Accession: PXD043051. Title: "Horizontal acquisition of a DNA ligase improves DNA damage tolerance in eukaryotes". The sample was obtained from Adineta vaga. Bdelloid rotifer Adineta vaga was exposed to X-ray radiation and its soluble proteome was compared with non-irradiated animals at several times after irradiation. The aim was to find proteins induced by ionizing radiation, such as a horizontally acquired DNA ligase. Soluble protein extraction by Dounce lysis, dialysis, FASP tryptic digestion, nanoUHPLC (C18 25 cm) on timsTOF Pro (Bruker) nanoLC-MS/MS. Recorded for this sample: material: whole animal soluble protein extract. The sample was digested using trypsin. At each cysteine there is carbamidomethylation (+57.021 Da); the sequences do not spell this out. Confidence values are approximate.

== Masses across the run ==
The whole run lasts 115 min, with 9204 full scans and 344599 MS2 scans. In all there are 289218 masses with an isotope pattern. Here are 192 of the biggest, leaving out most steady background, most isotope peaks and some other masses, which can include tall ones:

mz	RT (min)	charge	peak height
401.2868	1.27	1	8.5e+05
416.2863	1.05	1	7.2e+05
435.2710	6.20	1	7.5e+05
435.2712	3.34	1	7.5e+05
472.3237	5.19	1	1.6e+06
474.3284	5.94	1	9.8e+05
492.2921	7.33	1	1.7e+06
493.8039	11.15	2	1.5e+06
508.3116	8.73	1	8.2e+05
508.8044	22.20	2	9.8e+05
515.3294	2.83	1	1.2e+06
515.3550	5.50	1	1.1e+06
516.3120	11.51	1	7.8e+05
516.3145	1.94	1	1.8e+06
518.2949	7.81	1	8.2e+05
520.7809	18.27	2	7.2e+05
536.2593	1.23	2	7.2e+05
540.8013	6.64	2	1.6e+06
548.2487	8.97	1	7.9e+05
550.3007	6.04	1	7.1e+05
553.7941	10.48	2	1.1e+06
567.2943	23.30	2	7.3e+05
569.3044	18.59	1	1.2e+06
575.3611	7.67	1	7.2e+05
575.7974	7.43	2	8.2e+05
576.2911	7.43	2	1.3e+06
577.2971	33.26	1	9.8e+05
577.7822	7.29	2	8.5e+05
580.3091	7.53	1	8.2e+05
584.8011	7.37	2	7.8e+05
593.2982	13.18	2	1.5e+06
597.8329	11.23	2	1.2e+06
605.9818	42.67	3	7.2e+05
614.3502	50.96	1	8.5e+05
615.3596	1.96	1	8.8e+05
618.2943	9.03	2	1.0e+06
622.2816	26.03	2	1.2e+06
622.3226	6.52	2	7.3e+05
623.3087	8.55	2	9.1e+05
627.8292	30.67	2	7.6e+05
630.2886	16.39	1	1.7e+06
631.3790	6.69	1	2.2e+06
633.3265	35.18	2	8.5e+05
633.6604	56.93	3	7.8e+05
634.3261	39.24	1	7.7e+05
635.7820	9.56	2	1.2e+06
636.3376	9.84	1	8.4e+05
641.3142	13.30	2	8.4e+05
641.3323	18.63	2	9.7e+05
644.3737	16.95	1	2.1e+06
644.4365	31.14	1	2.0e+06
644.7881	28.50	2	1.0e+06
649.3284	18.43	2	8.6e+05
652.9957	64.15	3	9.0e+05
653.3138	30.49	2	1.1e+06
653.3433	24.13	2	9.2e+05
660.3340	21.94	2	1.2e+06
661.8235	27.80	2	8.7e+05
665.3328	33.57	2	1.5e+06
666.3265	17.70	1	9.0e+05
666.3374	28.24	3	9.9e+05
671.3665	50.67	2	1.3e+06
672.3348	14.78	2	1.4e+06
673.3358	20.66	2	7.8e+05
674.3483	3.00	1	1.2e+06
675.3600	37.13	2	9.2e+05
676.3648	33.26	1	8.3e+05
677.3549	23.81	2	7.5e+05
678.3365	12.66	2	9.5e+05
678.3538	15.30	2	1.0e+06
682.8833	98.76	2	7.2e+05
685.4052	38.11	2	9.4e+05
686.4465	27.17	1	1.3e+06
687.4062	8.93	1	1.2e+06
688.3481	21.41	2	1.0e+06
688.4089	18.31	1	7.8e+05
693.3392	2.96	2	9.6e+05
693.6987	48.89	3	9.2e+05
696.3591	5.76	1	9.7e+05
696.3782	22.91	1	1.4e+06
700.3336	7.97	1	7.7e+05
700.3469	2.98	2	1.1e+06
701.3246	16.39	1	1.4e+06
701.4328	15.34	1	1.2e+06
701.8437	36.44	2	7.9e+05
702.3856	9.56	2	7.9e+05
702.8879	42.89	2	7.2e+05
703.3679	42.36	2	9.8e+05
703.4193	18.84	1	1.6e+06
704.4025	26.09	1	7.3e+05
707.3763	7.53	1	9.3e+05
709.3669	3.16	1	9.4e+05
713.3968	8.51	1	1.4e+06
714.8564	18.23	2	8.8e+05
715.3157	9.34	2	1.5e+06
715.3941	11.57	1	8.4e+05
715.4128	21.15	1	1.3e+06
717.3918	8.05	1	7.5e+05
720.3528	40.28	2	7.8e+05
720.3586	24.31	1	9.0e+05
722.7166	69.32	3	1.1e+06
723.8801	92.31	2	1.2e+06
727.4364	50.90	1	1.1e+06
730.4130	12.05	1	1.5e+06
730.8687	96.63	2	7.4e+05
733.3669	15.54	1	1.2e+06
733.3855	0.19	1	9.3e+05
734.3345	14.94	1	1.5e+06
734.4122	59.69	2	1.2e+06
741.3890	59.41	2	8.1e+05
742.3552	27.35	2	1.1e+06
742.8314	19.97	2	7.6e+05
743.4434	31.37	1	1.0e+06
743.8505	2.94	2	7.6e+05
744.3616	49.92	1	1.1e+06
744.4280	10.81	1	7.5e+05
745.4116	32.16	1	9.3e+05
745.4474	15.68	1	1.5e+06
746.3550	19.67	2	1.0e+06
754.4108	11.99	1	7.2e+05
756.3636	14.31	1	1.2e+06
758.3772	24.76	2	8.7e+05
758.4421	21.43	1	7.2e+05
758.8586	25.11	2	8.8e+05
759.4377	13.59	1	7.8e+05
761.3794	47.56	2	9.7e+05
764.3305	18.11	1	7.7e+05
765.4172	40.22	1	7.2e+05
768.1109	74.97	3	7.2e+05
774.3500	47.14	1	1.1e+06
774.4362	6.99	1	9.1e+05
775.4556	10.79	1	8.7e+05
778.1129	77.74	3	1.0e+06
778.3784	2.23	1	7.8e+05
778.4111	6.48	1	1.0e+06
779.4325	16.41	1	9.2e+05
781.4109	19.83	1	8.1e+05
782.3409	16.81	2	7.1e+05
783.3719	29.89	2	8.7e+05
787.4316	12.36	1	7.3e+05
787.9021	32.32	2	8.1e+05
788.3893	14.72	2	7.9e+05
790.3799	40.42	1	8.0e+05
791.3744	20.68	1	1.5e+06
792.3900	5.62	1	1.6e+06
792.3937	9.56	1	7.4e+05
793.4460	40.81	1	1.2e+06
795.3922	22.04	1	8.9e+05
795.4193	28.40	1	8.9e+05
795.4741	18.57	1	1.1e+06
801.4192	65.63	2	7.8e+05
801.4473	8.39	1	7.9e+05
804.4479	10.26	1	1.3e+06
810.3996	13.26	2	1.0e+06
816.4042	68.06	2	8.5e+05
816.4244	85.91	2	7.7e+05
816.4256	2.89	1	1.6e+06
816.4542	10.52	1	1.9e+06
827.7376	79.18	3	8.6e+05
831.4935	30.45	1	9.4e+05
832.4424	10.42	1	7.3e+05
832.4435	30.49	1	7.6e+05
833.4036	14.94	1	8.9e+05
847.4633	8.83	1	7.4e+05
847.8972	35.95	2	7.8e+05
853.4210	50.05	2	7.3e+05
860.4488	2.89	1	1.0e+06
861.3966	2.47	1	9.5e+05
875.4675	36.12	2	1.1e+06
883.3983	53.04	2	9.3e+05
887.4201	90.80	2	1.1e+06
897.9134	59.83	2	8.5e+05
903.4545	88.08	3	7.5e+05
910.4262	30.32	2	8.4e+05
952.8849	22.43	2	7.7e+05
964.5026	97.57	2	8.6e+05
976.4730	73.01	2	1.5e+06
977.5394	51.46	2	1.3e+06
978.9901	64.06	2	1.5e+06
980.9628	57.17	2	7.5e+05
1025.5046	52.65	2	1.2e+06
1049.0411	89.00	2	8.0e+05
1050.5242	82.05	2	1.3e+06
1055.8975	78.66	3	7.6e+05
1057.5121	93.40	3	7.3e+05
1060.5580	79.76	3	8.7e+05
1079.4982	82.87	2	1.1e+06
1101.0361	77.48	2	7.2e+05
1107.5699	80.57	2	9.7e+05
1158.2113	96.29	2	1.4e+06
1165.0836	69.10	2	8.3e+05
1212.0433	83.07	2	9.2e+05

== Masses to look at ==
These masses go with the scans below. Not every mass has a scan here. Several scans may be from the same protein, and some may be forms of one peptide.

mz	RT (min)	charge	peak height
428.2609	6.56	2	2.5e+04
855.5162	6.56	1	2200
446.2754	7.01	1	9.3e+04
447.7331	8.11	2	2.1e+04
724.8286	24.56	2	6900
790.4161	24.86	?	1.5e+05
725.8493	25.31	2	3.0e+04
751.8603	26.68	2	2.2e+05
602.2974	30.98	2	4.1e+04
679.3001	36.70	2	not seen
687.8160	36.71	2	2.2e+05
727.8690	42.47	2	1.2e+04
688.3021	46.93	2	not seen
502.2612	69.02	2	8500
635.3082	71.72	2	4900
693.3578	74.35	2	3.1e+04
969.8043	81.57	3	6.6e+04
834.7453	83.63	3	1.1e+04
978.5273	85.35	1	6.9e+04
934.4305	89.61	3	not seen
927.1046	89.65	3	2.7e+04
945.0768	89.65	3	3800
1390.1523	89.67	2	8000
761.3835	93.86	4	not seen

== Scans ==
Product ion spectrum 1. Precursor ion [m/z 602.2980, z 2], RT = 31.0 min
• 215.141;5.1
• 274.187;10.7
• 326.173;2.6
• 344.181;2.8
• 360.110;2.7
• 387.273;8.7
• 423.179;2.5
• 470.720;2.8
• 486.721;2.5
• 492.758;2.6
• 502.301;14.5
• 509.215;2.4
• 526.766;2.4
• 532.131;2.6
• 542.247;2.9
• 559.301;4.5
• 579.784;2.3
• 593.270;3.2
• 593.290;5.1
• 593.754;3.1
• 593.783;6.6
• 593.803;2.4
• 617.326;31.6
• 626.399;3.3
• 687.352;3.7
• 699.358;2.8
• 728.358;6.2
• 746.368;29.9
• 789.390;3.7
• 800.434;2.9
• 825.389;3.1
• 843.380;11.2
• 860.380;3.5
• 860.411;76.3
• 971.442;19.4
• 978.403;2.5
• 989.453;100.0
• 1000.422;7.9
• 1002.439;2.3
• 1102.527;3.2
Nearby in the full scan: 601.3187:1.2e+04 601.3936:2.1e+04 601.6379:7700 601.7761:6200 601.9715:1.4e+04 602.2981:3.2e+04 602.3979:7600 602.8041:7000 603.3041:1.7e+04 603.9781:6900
Fragment assignments: 274.187 (y2), 502.301 (y4), 617.326 (y5), 860.411 (y7), 989.453 (y8), 1102.527 (y9), 215.141 (b2), 344.181 (b3), 843.380 (y7-17), 971.442 (y8-18), 486.721 (y8-17^2+), 326.173 (b3-18), 593.290 (p-18^2+), 593.783 (p-17^2+)
Potential peptides:
1) TLEQDDVEVR [99%]
From: Centrosomal protein of 290kDa coiled-coil region domain-containing protein (QVE165_LOCUS1594, A0A813PCD0, Adineta steineri)

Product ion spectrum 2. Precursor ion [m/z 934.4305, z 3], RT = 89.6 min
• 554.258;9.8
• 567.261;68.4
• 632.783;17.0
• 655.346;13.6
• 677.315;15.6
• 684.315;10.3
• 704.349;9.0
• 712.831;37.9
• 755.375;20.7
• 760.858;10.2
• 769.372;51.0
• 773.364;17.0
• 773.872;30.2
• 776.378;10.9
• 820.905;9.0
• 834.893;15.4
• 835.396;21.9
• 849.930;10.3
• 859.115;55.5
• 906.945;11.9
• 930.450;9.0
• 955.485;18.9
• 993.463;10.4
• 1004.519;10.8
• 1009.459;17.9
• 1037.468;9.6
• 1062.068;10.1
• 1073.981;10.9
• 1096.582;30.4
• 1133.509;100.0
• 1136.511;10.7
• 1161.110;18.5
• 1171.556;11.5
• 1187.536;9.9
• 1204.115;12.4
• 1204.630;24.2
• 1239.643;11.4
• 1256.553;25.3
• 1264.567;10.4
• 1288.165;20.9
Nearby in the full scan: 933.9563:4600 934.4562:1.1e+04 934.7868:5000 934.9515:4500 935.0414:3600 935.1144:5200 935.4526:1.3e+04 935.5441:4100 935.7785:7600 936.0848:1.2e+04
Fragment assignments: 1133.509 (y10), 567.261 (y10^2+), 1264.567 (y11), 632.783 (y11^2+), 773.364 (y14^2+), 1073.981 (y19^2+), 1187.536 (y21^2+), 655.346 (b7), 1256.553 (b12), 1037.468 (b10-17), 773.872 (y14^2+ iso1)
Potential peptides:
1) LAGDANLEFTAMPALMPAEVQMDSEK with a sodium ion in place of a proton (+21.982 Da); the site is not settled [40%]
From: GTP-binding nuclear protein (EDS130_LOCUS14815, A0A814GQP9, Adineta ricciae), if the peptide is right

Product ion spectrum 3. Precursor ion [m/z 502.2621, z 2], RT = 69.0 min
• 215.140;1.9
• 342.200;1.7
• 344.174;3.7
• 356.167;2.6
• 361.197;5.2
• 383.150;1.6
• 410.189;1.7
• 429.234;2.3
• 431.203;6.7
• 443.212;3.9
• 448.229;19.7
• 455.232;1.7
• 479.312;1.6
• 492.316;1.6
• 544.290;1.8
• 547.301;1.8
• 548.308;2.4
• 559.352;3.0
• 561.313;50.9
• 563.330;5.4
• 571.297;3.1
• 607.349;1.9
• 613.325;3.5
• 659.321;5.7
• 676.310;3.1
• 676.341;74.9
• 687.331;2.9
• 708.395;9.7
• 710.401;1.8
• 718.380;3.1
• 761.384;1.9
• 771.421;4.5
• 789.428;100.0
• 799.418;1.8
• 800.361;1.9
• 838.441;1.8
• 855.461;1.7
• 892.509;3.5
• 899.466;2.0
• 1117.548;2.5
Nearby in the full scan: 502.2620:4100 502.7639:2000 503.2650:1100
Fragment assignments: 361.197 (y2), 448.229 (y3), 561.313 (y4), 676.341 (y5), 789.428 (y6), 443.212 (b4), 344.174 (y2-17), 431.203 (y3-17), 544.290 (y4-17), 771.421 (y6-18), 342.200 (internal-LDL), 429.234 (internal-LDLS)
Potential peptides:
1) DVLDLSWR [99%]
From: Uncharacterized protein (XAT740_LOCUS12524, A0A814FW09, Adineta ricciae)

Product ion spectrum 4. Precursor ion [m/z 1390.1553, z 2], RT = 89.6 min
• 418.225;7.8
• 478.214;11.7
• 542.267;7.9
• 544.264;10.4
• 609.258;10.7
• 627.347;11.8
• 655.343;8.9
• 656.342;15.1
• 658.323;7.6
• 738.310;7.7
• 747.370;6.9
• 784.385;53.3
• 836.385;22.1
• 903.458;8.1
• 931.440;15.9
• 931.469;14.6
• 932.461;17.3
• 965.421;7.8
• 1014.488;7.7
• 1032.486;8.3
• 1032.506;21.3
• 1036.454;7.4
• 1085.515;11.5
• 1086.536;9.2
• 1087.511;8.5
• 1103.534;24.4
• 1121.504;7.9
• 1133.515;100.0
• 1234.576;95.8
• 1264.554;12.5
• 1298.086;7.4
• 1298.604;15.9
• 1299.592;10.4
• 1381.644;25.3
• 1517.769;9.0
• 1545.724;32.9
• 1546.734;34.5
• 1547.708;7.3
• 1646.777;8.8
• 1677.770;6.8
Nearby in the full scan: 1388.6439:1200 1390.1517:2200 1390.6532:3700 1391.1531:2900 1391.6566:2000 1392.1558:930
Fragment assignments: 478.214 (y4), 609.258 (y5), 836.385 (y7), 965.421 (y8), 1036.454 (y9), 1133.515 (y10), 1264.554 (y11), 1545.724 (y14), 1298.086 (y24^2+), 542.267 (b6), 655.343 (b7), 784.385 (b8), 931.440 (b9), 1032.506 (b10), 1103.534 (b11), 1234.576 (b12), 1646.777 (b16), 1014.488 (b10-18), 1085.515 (b11-18), 627.347 (a7), 903.458 (a9), 1381.644 (p-17^2+), 1546.734 (y14 iso1)
Potential peptides:
1) LAGDANLEFTAMPALMPAEVQMDSEK [99%]
From: GTP-binding nuclear protein (EDS130_LOCUS14815, A0A814GQP9, Adineta ricciae)

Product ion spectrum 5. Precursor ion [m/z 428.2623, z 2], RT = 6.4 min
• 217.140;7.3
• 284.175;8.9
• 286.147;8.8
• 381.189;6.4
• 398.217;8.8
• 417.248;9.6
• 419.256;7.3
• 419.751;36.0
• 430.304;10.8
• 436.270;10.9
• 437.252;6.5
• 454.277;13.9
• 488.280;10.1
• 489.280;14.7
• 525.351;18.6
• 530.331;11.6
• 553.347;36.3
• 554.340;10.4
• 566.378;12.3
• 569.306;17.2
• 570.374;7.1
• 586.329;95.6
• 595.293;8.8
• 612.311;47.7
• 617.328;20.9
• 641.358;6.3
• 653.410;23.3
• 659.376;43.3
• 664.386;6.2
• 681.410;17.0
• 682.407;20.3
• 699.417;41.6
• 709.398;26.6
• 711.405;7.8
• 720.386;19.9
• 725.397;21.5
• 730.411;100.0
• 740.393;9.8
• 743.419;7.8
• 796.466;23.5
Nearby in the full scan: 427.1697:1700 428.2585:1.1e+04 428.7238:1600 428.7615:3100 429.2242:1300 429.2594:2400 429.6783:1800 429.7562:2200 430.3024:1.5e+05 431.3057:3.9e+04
Fragment assignments: 489.280 (y4), 586.329 (y5), 699.417 (y6), 454.277 (b4), 553.347 (b5), 681.410 (b6), 286.147 (y2-17), 569.306 (y5-17), 436.270 (b4-18), 437.252 (b4-17), 664.386 (b6-17), 525.351 (a5), 653.410 (a6), 419.256 (p-18^2+), 419.751 (p-17^2+)
Potential peptides:
1) RLPSVQR [98%]
From: Sphingosine-1-phosphate lyase (IZO911_LOCUS19711, A0A814JKA0, Adineta steineri)

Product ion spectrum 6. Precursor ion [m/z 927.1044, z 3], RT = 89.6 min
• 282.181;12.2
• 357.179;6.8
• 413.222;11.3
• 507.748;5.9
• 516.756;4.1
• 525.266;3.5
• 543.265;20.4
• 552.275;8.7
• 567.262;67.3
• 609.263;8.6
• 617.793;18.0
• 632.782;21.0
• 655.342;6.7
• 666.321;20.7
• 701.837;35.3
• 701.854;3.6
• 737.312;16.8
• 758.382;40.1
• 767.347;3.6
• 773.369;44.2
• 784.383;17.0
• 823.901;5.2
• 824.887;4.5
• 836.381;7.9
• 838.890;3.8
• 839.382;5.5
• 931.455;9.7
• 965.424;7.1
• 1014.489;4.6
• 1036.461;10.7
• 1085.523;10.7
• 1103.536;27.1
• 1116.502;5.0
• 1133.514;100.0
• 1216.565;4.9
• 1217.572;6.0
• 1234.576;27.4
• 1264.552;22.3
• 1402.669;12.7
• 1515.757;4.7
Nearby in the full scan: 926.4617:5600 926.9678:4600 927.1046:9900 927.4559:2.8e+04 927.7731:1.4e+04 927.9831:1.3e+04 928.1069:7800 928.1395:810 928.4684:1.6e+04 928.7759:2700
The same neutral mass as scan 4, at another charge and at about the same time. Shared peaks include scan 4's b11, b12, y5, y7, y8, y9, y10 and y11.
Fragment assignments: 609.263 (y5), 737.312 (y6), 836.381 (y7), 965.424 (y8), 1036.461 (y9), 1133.514 (y10), 567.262 (y10^2+), 1264.552 (y11), 632.782 (y11^2+), 773.369 (y14^2+), 838.890 (y15^2+), 357.179 (b4), 655.342 (b7), 784.383 (b8), 931.455 (b9), 1103.536 (b11), 1234.576 (b12), 1402.669 (b14), 1515.757 (b15), 1116.502 (y10-17), 1014.489 (b10-18), 1085.523 (b11-18), 1216.565 (b12-18), 282.181 (internal-PAL), 413.222 (internal-MPAL), 525.266 (internal-PAEVQ), 1217.572 (b12-18 iso1)
Potential peptides:
1) LAGDANLEFTAMPALMPAEVQMDSEK [99%]
From: GTP-binding nuclear protein (EDS130_LOCUS14815, A0A814GQP9, Adineta ricciae)

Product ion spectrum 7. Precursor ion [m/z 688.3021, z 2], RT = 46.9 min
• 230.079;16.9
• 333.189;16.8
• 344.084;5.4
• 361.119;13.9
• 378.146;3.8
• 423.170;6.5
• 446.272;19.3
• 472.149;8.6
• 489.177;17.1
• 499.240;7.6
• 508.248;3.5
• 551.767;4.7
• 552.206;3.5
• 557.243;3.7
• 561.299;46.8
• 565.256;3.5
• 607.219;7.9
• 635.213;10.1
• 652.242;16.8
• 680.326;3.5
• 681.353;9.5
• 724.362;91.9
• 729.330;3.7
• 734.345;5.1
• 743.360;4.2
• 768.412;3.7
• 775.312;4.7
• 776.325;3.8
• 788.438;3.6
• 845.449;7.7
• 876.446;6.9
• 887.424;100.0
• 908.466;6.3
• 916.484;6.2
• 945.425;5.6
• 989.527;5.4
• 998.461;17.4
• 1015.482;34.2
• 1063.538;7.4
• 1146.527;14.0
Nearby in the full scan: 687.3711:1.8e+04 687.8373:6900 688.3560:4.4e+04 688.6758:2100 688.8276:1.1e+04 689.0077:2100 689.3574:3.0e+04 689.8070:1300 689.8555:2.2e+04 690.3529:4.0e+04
Fragment assignments: 333.189 (y3), 446.272 (y4), 561.299 (y5), 724.362 (y6), 887.424 (y7), 1015.482 (y8), 508.248 (y8^2+), 1146.527 (y9), 230.079 (b2), 361.119 (b3), 489.177 (b4), 652.242 (b5), 998.461 (y8-17), 499.240 (y8-18^2+), 565.256 (y9-17^2+), 472.149 (b4-17), 635.213 (b5-17), 423.170 (internal-MQY)
Potential peptides:
1) N[+0.9840]NMQYYDISAR [50%]
2) NN[+0.9840]MQYYDISAR [45%]
Too few site-determining ions to place the modification firmly.
From: GTP-binding nuclear protein (EDS130_LOCUS14815, A0A814GQP9, Adineta ricciae)

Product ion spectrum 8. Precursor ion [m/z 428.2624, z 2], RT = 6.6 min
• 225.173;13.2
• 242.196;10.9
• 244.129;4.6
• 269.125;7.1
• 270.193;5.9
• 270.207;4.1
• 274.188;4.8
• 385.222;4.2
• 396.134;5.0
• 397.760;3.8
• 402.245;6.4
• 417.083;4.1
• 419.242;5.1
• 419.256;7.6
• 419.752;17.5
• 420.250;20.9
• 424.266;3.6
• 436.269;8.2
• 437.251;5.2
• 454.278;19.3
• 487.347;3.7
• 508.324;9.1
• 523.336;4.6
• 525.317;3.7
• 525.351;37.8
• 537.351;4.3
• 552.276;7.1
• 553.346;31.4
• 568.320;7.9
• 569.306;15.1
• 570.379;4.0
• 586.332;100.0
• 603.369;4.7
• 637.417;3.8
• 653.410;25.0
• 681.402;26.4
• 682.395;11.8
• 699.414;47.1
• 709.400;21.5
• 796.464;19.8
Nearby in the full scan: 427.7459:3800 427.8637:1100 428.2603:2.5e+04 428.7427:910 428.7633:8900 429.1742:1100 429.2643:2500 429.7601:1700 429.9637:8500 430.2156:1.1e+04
The same precursor as scan 5 and at about the same time. Recurring here: that scan's b4, b5, b6, y5 and y6.
Fragment assignments: 402.245 (y3), 586.332 (y5), 699.414 (y6), 270.193 (b2), 454.278 (b4), 553.346 (b5), 681.402 (b6), 385.222 (y3-17), 568.320 (y5-18), 569.306 (y5-17), 682.395 (y6-17), 436.269 (b4-18), 437.251 (b4-17), 242.196 (a2), 525.351 (a5), 653.410 (a6), 419.256 (p-18^2+), 419.752 (p-17^2+)
Potential peptides:
1) RLPSVQR [80%]
From: Sphingosine-1-phosphate lyase (IZO911_LOCUS19711, A0A814JKA0, Adineta steineri), if the peptide is right

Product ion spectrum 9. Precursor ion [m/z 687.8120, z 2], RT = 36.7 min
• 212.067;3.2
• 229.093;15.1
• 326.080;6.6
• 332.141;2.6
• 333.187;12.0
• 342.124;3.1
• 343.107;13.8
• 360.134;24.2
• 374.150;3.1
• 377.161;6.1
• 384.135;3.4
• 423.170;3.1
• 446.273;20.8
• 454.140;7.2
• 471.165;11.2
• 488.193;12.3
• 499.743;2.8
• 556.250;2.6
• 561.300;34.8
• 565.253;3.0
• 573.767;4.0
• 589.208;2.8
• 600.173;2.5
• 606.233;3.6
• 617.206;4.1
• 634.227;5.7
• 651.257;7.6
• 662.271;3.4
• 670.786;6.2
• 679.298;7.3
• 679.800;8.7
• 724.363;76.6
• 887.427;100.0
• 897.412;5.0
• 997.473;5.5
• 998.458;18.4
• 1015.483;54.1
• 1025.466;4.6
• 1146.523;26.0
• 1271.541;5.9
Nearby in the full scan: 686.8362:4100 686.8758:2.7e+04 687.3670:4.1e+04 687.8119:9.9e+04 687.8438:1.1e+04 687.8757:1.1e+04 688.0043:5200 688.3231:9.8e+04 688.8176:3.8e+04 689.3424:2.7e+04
Fragment assignments: 333.187 (y3), 446.273 (y4), 561.300 (y5), 724.363 (y6), 887.427 (y7), 1015.483 (y8), 1146.523 (y9), 573.767 (y9^2+), 229.093 (b2), 360.134 (b3), 488.193 (b4), 651.257 (b5), 997.473 (y8-18), 998.458 (y8-17), 565.253 (y9-17^2+), 212.067 (b2-17), 342.124 (b3-18), 343.107 (b3-17), 471.165 (b4-17), 634.227 (b5-17), 332.141 (a3), 679.298 (p-17^2+), 374.150 (internal-NMQ), 423.170 (internal-MQY), 679.800 (p-17^2+ iso1)
Potential peptides:
1) NNMQYYDISAR [99%]
From: GTP-binding nuclear protein (EDS130_LOCUS14815, A0A814GQP9, Adineta ricciae)

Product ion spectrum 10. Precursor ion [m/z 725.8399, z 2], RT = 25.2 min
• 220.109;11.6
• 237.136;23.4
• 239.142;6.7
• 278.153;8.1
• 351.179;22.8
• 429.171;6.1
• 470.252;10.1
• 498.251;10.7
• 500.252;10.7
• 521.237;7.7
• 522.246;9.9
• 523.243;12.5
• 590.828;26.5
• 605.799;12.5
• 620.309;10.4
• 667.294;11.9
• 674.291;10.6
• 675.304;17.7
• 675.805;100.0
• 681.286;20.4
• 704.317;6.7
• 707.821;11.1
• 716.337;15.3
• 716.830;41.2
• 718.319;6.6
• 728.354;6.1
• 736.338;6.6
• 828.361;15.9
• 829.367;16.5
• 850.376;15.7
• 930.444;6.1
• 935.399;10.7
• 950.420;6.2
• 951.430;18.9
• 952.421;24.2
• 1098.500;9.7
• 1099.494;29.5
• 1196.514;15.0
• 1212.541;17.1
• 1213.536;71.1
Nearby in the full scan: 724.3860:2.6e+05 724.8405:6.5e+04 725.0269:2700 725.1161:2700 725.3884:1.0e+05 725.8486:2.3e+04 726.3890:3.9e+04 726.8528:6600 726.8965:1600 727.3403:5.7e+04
Fragment assignments: 522.246 (y4), 736.338 (y6), 850.376 (y7), 951.430 (y8), 1098.500 (y9), 1212.541 (y10), 675.304 (y11^2+), 237.136 (b2), 351.179 (b3), 498.251 (b4), 828.361 (b7), 718.319 (y6-18), 470.252 (a4), 716.337 (p-17^2+), 675.805 (y11^2+ iso1), 829.367 (b7 iso1), 1099.494 (y9 iso1), 1213.536 (y10 iso1)
Potential peptides:
1) VHNFTNDVSEMR at M+2 [99%]
From: Uncharacterized protein (XAT740_LOCUS12524, A0A814FW09, Adineta ricciae)

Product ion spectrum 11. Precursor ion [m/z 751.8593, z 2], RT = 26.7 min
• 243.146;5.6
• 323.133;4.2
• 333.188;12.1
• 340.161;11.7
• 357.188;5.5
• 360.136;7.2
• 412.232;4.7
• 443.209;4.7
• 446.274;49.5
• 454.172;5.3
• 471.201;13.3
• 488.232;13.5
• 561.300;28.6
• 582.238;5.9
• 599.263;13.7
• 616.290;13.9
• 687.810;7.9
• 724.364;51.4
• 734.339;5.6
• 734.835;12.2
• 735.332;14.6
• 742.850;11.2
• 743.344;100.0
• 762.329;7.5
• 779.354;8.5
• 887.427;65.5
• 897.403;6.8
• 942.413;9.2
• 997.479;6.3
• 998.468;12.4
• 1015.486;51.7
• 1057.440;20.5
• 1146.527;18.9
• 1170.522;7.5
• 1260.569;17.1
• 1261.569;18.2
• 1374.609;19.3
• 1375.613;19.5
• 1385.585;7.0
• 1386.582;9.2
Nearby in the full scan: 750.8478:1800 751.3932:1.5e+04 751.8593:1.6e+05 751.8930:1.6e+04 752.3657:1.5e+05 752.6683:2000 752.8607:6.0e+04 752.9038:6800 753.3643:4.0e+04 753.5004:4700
Relative to scan 9, this peptide measures about 128.09 Da heavier. Shared peaks include scan 9's y3, y4, y5, y6, y7, y8 and y9. Shifted by that mass: scan 9's b2 to 357.188 (b3 here), b3 to 488.232 (b4 here), b4 to 616.290 (b5 here), b5 to 779.354 (b6 here).
Fragment assignments: 333.188 (y3), 446.274 (y4), 561.300 (y5), 724.364 (y6), 887.427 (y7), 1015.486 (y8), 1146.527 (y9), 1260.569 (y10), 1374.609 (y11), 687.810 (y11^2+), 243.146 (b2), 357.188 (b3), 488.232 (b4), 616.290 (b5), 779.354 (b6), 942.413 (b7), 1057.440 (b8), 1170.522 (b9), 997.479 (y8-18), 998.468 (y8-17), 340.161 (b3-17), 471.201 (b4-17), 599.263 (b5-17), 762.329 (b6-17), 742.850 (p-18^2+), 743.344 (p-17^2+), 360.136 (internal-NNM), 1261.569 (y10 iso1), 1375.613 (y11 iso1)
Potential peptides:
1) KNNMQYYDISAR [99%]
From: GTP-binding nuclear protein (EDS130_LOCUS14815, A0A814GQP9, Adineta ricciae)

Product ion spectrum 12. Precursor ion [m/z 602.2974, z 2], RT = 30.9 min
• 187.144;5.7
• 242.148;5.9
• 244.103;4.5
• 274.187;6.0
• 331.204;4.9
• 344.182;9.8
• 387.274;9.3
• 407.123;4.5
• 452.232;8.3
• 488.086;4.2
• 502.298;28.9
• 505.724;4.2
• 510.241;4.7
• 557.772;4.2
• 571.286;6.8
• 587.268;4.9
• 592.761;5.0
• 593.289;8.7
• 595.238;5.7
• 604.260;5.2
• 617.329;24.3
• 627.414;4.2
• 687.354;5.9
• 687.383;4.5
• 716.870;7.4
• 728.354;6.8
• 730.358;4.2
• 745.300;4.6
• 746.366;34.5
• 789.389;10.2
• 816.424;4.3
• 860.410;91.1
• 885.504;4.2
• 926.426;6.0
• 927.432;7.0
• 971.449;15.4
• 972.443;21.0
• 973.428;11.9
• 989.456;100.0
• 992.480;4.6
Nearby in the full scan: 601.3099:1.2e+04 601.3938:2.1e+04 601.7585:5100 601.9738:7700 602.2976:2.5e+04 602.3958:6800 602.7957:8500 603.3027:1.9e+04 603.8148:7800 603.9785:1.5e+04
The same precursor as scan 1 and at about the same time. The peaks in common include scan 1's b3, y2, y4, y5, y7 and y8.
Fragment assignments: 274.187 (y2), 502.298 (y4), 617.329 (y5), 860.410 (y7), 989.456 (y8), 344.182 (b3), 587.268 (b5), 971.449 (y8-18), 187.144 (a2), 593.289 (p-18^2+)
Potential peptides:
1) TLEQDDVEVR [99%]
From: Centrosomal protein of 290kDa coiled-coil region domain-containing protein (QVE165_LOCUS1594, A0A813PCD0, Adineta steineri)

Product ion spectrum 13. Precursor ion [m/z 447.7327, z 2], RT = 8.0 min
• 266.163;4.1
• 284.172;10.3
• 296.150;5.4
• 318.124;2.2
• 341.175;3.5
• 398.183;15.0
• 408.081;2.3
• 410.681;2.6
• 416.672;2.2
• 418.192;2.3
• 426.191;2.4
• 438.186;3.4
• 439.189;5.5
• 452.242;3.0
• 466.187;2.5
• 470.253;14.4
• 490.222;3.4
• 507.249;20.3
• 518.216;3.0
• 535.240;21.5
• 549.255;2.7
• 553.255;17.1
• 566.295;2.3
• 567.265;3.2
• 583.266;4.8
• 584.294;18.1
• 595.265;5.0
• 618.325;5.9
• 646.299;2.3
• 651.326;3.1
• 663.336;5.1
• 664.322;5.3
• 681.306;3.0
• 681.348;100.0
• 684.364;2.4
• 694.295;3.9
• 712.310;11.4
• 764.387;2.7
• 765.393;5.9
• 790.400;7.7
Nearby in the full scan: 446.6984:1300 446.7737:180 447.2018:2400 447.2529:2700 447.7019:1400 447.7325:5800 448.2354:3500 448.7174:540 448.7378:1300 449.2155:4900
Fragment assignments: 284.172 (y2), 470.253 (y3), 584.294 (y4), 681.348 (y5), 341.175 (y5^2+), 266.163 (y2-18), 452.242 (y3-18), 567.265 (y4-17), 664.322 (y5-17), 398.183 (internal-PNW), 438.186 (internal-NWH), 535.240 (internal-PNWH)
Potential peptides:
1) NVPNWHK [98%]
From: GTP-binding nuclear protein (EDS130_LOCUS14815, A0A814GQP9, Adineta ricciae)

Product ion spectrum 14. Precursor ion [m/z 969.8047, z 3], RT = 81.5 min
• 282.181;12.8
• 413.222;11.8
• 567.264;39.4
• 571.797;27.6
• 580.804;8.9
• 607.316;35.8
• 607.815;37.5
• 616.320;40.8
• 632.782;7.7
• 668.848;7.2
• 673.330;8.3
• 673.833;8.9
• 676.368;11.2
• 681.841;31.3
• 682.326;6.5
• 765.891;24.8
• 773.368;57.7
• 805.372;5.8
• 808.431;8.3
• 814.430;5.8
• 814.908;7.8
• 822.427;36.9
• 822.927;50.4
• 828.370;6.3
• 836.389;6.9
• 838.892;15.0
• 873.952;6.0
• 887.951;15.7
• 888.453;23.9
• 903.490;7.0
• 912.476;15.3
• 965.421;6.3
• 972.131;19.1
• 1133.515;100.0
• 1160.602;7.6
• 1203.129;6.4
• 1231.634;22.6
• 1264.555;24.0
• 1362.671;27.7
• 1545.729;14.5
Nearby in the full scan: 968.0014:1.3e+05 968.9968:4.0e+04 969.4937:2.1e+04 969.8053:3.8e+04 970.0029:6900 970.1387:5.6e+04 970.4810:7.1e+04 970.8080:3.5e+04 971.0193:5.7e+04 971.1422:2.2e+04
Against scan 4, this peptide measures about 128.10 Da heavier. Recurring here: scan 4's y7, y8, y10, y11 and y14. Shifted by that mass: scan 4's b8 to 912.476 (b9 here), b10 to 1160.602 (b11 here), b11 to 1231.634 (b12 here), b12 to 1362.671 (b13 here).
Fragment assignments: 836.389 (y7), 965.421 (y8), 1133.515 (y10), 567.264 (y10^2+), 1264.555 (y11), 632.782 (y11^2+), 1545.729 (y14), 773.368 (y14^2+), 838.892 (y15^2+), 912.476 (b9), 1160.602 (b11), 580.804 (b11^2+), 1231.634 (b12), 616.320 (b12^2+), 1362.671 (b13), 681.841 (b13^2+), 765.891 (b15^2+), 822.427 (b16^2+), 887.951 (b17^2+), 571.797 (b11-18^2+), 607.316 (b12-18^2+), 607.815 (b12-17^2+), 673.330 (b13-17^2+), 282.181 (internal-PAL), 413.222 (internal-MPAL), 673.833 (b13-17^2+ iso1), 822.927 (b16^2+ iso1), 888.453 (b17^2+ iso1)
Potential peptides:
1) KLAGDANLEFTAMPALMPAEVQMDSEK [90%]
From: GTP-binding nuclear protein (EDS130_LOCUS14815, A0A814GQP9, Adineta ricciae)

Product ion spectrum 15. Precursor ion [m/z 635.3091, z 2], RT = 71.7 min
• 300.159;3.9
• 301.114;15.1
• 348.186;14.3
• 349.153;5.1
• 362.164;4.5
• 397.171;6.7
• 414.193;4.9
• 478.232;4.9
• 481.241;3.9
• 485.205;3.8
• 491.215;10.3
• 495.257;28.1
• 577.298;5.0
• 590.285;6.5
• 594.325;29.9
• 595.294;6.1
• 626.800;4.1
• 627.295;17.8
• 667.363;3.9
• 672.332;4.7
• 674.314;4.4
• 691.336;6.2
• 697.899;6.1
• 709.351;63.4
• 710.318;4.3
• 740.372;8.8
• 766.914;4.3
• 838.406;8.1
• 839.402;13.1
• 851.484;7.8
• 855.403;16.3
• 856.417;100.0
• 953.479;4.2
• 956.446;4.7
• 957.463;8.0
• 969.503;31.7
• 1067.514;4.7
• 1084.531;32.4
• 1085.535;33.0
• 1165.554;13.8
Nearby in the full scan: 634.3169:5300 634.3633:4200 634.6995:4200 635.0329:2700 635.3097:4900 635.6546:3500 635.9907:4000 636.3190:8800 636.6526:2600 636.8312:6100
Fragment assignments: 348.186 (y3), 495.257 (y4), 594.325 (y5), 709.351 (y6), 856.417 (y7), 969.503 (y8), 1084.531 (y9), 301.114 (b3), 478.232 (y4-17), 577.298 (y5-17), 691.336 (y6-18), 838.406 (y7-18), 397.171 (b4-17), 626.800 (p-17^2+), 349.153 (internal-FNS), 491.215 (internal-DLFD), 1085.535 (y9 iso1)
Potential peptides:
1) NADLFDVFNSK [99%]
From: Uncharacterized protein (EDS130_LOCUS15035, A0A814H1X1, Adineta ricciae)

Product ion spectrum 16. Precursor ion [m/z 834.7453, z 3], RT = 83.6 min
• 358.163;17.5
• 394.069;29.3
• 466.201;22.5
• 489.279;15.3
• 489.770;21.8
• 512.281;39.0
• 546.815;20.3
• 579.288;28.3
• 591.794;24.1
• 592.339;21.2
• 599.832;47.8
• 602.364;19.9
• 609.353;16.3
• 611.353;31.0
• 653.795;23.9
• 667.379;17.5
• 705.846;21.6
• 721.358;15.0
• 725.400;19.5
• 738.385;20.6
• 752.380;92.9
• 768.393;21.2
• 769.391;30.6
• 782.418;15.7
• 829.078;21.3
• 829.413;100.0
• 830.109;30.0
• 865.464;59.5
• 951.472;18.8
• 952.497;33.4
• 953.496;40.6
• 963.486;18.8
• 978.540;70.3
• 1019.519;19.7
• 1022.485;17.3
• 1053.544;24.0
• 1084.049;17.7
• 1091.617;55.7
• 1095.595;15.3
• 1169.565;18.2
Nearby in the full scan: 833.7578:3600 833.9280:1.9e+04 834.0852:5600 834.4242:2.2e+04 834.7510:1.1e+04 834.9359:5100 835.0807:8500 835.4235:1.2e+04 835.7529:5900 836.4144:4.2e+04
Fragment assignments: nothing assigned
Potential peptides: no peptide assigned

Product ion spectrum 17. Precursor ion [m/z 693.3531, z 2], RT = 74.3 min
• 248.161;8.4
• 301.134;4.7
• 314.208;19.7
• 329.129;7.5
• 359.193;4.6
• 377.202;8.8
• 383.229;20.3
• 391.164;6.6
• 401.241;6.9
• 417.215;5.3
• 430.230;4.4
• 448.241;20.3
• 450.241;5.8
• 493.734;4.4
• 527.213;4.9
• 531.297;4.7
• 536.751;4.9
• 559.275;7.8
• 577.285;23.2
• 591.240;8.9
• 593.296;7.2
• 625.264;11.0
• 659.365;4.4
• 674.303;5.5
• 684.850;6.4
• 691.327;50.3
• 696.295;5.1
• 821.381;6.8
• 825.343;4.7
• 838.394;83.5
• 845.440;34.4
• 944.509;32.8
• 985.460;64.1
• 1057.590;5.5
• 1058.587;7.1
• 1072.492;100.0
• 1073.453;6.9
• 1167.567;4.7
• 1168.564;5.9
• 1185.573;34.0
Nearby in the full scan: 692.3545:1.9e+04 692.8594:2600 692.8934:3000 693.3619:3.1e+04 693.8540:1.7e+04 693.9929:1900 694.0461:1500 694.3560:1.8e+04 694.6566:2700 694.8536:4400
Fragment assignments: nothing assigned
Potential peptides: not identified

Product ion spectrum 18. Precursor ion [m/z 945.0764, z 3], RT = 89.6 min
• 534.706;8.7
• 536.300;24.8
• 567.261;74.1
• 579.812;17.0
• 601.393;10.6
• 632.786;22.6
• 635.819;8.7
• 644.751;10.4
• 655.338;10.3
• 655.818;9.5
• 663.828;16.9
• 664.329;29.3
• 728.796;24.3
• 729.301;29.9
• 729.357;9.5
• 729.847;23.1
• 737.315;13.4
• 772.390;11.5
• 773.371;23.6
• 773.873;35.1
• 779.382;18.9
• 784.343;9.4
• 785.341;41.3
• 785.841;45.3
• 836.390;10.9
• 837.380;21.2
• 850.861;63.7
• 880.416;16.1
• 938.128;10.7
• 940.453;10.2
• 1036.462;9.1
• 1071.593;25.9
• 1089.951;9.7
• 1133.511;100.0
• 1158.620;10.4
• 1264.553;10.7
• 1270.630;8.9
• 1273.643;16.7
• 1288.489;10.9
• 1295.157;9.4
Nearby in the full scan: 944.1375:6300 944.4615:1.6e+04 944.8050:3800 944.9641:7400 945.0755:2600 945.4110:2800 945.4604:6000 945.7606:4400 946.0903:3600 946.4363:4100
Fragment assignments: 737.315 (y6), 836.390 (y7), 1036.462 (y9), 1133.511 (y10), 567.261 (y10^2+), 1264.553 (y11), 632.786 (y11^2+), 773.371 (y14^2+), 1089.951 (y19^2+), 655.338 (b7), 773.873 (y14^2+ iso1)
Potential peptides:
1) LAGDANLEFTAM[+15.9949]PALMPAEVQMDSEK plus a calcium ion in place of two protons (+37.947 Da), site not determined [40%]
From: GTP-binding nuclear protein (EDS130_LOCUS14815, A0A814GQP9, Adineta ricciae), if the peptide is right

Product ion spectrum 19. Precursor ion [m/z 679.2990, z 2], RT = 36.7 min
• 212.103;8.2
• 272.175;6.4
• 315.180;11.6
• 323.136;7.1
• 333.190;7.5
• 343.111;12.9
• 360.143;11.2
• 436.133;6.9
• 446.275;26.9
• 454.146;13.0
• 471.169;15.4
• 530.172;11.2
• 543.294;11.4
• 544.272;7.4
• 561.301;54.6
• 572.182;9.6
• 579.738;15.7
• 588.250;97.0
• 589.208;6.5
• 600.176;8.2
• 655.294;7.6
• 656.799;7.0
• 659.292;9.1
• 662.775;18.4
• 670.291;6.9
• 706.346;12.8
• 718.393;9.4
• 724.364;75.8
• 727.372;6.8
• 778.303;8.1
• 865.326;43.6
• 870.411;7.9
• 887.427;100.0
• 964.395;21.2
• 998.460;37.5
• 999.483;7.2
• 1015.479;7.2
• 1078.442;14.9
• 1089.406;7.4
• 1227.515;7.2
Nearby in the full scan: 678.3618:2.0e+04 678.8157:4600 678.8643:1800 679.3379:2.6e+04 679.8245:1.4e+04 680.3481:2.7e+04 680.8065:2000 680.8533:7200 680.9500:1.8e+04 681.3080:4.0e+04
Fragment assignments: 333.190 (y3), 446.275 (y4), 561.301 (y5), 724.364 (y6), 887.427 (y7), 1015.479 (y8), 343.111 (b3), 471.169 (b4), 315.180 (y3-18), 543.294 (y5-18), 544.272 (y5-17), 706.346 (y6-18), 870.411 (y7-17), 998.460 (y8-17), 454.146 (b4-17), 670.291 (p-18^2+)
Potential peptides:
1) N[-17.0265]NMQYYDISAR [30%]
2) NN[-17.0265]MQYYDISAR [30%]
3) NNMQ[-17.0265]YYDISAR [10%]
Too few site-determining ions to place the modification firmly.
From: GTP-binding nuclear protein (EDS130_LOCUS14815, A0A814GQP9, Adineta ricciae), if the peptide is right

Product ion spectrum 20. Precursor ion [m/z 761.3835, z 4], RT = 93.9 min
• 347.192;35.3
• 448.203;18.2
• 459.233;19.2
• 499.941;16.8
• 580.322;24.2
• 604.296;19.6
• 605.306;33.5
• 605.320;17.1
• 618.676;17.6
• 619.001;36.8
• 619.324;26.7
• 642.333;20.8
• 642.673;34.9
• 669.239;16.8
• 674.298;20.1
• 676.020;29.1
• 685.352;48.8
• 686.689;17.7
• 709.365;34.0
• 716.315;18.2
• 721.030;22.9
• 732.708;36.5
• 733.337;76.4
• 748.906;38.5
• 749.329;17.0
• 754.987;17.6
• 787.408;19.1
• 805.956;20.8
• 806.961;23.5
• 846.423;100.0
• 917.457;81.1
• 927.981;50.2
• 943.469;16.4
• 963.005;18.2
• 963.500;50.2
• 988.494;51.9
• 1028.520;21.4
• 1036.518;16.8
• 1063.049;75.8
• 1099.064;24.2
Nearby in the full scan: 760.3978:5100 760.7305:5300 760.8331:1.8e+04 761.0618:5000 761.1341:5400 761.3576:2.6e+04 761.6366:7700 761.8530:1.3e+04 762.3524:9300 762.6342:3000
Fragment assignments: nothing assigned
Potential peptides: no reliable match

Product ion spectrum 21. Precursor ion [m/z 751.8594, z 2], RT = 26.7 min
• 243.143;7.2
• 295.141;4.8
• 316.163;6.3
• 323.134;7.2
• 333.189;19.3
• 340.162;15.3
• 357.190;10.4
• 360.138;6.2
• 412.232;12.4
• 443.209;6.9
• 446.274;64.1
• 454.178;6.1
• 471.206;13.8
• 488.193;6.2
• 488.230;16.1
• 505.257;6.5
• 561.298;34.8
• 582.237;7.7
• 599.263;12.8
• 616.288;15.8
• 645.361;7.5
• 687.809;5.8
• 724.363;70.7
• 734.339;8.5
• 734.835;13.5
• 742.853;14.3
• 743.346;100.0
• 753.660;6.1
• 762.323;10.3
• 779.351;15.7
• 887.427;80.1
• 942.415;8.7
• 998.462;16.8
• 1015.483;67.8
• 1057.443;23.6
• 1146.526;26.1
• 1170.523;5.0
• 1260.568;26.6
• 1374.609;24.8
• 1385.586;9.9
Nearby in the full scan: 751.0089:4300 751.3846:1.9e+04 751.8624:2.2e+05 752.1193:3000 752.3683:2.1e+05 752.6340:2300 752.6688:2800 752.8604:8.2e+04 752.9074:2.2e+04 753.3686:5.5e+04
The same precursor as scan 11 and at about the same time. The peaks in common include scan 11's y5, y6, y7, y8, y9, y10, y11 and y11^2+.
Fragment assignments: 333.189 (y3), 446.274 (y4), 561.298 (y5), 724.363 (y6), 887.427 (y7), 1015.483 (y8), 1146.526 (y9), 1260.568 (y10), 1374.609 (y11), 687.809 (y11^2+), 243.143 (b2), 357.190 (b3), 488.230 (b4), 616.288 (b5), 779.351 (b6), 942.415 (b7), 1057.443 (b8), 1170.523 (b9), 316.163 (y3-17), 998.462 (y8-17), 340.162 (b3-17), 471.206 (b4-17), 599.263 (b5-17), 762.323 (b6-17), 742.853 (p-18^2+), 743.346 (p-17^2+), 488.193 (internal-NNMQ)
Potential peptides:
1) KNNMQYYDISAR [99%]
From: GTP-binding nuclear protein (EDS130_LOCUS14815, A0A814GQP9, Adineta ricciae)

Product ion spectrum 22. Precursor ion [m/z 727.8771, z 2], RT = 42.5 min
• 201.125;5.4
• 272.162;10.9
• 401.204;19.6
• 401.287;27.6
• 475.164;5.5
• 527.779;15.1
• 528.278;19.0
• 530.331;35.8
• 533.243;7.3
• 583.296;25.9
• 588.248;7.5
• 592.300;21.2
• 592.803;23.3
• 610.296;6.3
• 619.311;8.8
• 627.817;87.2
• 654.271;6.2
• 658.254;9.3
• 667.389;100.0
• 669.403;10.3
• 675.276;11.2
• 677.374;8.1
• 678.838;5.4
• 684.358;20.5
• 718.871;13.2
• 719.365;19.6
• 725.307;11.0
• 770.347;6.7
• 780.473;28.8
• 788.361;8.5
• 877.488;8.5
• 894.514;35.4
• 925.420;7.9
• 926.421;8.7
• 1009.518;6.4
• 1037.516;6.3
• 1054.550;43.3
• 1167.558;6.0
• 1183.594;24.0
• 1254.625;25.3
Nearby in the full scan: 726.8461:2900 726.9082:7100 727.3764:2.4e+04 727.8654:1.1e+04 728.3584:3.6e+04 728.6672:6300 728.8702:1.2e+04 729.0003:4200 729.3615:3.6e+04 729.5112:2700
Fragment assignments: 401.287 (y3), 530.331 (y4), 667.389 (y5), 780.473 (y6), 894.514 (y7), 1054.550 (y8), 527.779 (y8^2+), 1183.594 (y9), 592.300 (y9^2+), 1254.625 (y10), 627.817 (y10^2+), 684.358 (y11^2+), 201.125 (b2), 272.162 (b3), 401.204 (b4), 675.276 (b6), 788.361 (b7), 925.420 (b8), 1167.558 (b10), 877.488 (y7-17), 1037.516 (y8-17), 583.296 (y9-18^2+), 619.311 (y10-17^2+), 658.254 (b6-17), 770.347 (b7-18), 718.871 (p-18^2+), 719.365 (p-17^2+), 475.164 (internal-AECN), 528.278 (y8^2+ iso1), 592.803 (y9^2+ iso1), 926.421 (b8 iso1)
Potential peptides:
1) SLAECNIHELIR [99%]
From: Uncharacterized protein (OKA104_LOCUS19316, A0A814YMZ4, Adineta steineri)

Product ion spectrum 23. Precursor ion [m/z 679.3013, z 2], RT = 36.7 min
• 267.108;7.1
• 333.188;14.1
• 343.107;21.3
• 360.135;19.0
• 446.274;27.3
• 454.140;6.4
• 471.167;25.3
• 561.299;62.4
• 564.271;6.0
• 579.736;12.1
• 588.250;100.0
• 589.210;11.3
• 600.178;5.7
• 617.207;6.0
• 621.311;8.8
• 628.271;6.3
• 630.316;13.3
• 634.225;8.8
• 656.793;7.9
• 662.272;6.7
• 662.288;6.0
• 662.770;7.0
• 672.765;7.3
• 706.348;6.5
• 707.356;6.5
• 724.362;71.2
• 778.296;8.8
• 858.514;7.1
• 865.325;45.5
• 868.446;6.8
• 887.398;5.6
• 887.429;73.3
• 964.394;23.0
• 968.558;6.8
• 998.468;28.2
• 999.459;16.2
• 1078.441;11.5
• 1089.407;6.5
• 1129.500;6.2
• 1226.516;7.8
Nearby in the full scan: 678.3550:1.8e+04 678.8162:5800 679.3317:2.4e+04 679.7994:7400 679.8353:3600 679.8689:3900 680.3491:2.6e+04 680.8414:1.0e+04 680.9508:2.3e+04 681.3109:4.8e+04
Compared with scan 9, the neutral mass is about 17.02 Da lighter. Recurring here: scan 9's b3, y3, y4, y5, y6 and y7. Shifted by that mass: scan 9's b4 to 471.167, b5 to 634.225, y8 to 998.468, y9 to 1129.500.
Fragment assignments: 333.188 (y3), 446.274 (y4), 561.299 (y5), 724.362 (y6), 887.429 (y7), 998.468 (y8), 1129.500 (y9), 360.135 (b3), 471.167 (b4), 634.225 (b5), 706.348 (y6-18), 1226.516 (y10-17), 343.107 (b3-17), 454.140 (b4-17), 617.207 (b5-17)
Potential peptides:
1) NNMQ[-17.0265]YYDISAR [75%]
From: GTP-binding nuclear protein (EDS130_LOCUS14815, A0A814GQP9, Adineta ricciae), if the peptide is right

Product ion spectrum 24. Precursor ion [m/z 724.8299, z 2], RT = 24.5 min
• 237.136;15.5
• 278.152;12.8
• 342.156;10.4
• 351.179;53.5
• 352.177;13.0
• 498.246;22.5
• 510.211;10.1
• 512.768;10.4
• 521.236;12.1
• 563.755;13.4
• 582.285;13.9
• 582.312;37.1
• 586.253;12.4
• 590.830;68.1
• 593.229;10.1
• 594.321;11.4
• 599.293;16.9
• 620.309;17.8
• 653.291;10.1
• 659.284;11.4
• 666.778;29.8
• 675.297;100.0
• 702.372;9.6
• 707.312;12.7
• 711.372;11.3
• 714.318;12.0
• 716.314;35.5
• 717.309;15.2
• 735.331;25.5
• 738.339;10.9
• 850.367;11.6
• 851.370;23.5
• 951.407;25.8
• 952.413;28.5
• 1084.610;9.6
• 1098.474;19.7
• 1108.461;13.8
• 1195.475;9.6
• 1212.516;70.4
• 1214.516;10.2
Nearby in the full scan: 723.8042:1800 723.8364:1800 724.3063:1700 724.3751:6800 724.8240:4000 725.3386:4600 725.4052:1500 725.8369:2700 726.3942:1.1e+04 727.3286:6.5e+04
Fragment assignments: 850.367 (y7), 951.407 (y8), 1098.474 (y9), 1212.516 (y10), 675.297 (y11^2+), 237.136 (b2), 351.179 (b3), 498.246 (b4), 599.293 (b5), 666.778 (y11-17^2+), 563.755 (b10-17^2+), 716.314 (p-17^2+), 952.413 (y8 iso1)
Potential peptides:
1) VHNFTNDVSEMR [65%]
From: Uncharacterized protein (XAT740_LOCUS12524, A0A814FW09, Adineta ricciae), if the peptide is right

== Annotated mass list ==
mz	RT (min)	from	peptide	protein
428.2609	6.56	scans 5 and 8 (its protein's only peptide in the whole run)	RLPSVQR	Sphingosine-1-phosphate lyase (A0A814JKA0) (rests on one peptide)
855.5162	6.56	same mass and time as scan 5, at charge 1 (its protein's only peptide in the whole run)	RLPSVQR	Sphingosine-1-phosphate lyase (A0A814JKA0) (rests on one peptide)
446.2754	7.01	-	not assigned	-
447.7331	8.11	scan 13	NVPNWHK	GTP-binding nuclear protein (A0A814GQP9)
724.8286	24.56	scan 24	VHNFTNDVSEMR (uncertain)	Uncharacterized protein (A0A814FW09), if the peptide is right
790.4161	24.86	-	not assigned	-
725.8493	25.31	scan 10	VHNFTNDVSEMR at M+2	Uncharacterized protein (A0A814FW09)
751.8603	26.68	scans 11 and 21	KNNMQYYDISAR	GTP-binding nuclear protein (A0A814GQP9)
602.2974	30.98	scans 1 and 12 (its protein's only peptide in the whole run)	TLEQDDVEVR	Centrosomal protein of 290kDa coiled-coil region domain-containing protein (A0A813PCD0) (rests on one peptide)
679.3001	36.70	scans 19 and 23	NNMQ[-17.0265]YYDISAR (uncertain)	GTP-binding nuclear protein (A0A814GQP9), if the peptide is right
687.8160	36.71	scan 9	NNMQYYDISAR	GTP-binding nuclear protein (A0A814GQP9)
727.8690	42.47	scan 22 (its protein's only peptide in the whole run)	SLAECNIHELIR	Uncharacterized protein (A0A814YMZ4) (rests on one peptide)
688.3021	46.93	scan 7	N[+0.9840]NMQYYDISAR (site uncertain)	GTP-binding nuclear protein (A0A814GQP9)
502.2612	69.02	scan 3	DVLDLSWR	Uncharacterized protein (A0A814FW09)
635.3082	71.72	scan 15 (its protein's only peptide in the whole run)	NADLFDVFNSK	Uncharacterized protein (A0A814H1X1) (rests on one peptide)
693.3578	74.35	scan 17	not assigned	-
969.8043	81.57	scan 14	KLAGDANLEFTAMPALMPAEVQMDSEK	GTP-binding nuclear protein (A0A814GQP9)
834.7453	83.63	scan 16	not assigned	-
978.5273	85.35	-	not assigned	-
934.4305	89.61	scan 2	LAGDANLEFTAMPALMPAEVQMDSEK and a sodium ion in place of a proton (+21.982 Da), position not fixed by the fragments (only a guess)	GTP-binding nuclear protein (A0A814GQP9), if the peptide is right
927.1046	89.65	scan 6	LAGDANLEFTAMPALMPAEVQMDSEK	GTP-binding nuclear protein (A0A814GQP9)
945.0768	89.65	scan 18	LAGDANLEFTAM[+15.9949]PALMPAEVQMDSEK, carrying a calcium ion in place of two protons (+37.947 Da) at an undetermined site (only a guess)	GTP-binding nuclear protein (A0A814GQP9), if the peptide is right
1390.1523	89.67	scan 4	LAGDANLEFTAMPALMPAEVQMDSEK	GTP-binding nuclear protein (A0A814GQP9)
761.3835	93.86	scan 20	not assigned	-

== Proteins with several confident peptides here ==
- Scans 3 and 10: 2 peptides of Uncharacterized protein (XAT740_LOCUS12524, A0A814FW09, Adineta ricciae). These scans cover residues 90-101 and 125-132 of its 870 residues. Scan 24 may belong here too.
- Scans 4, 6, 7, 9, 11, 13, 14 and 21: 5 peptides of GTP-binding nuclear protein (EDS130_LOCUS14815, A0A814GQP9, Adineta ricciae). These scans cover residues 97-103, 138-149 and 164-190 of its 213 residues. Scans 2, 18, 19 and 23 may belong here too.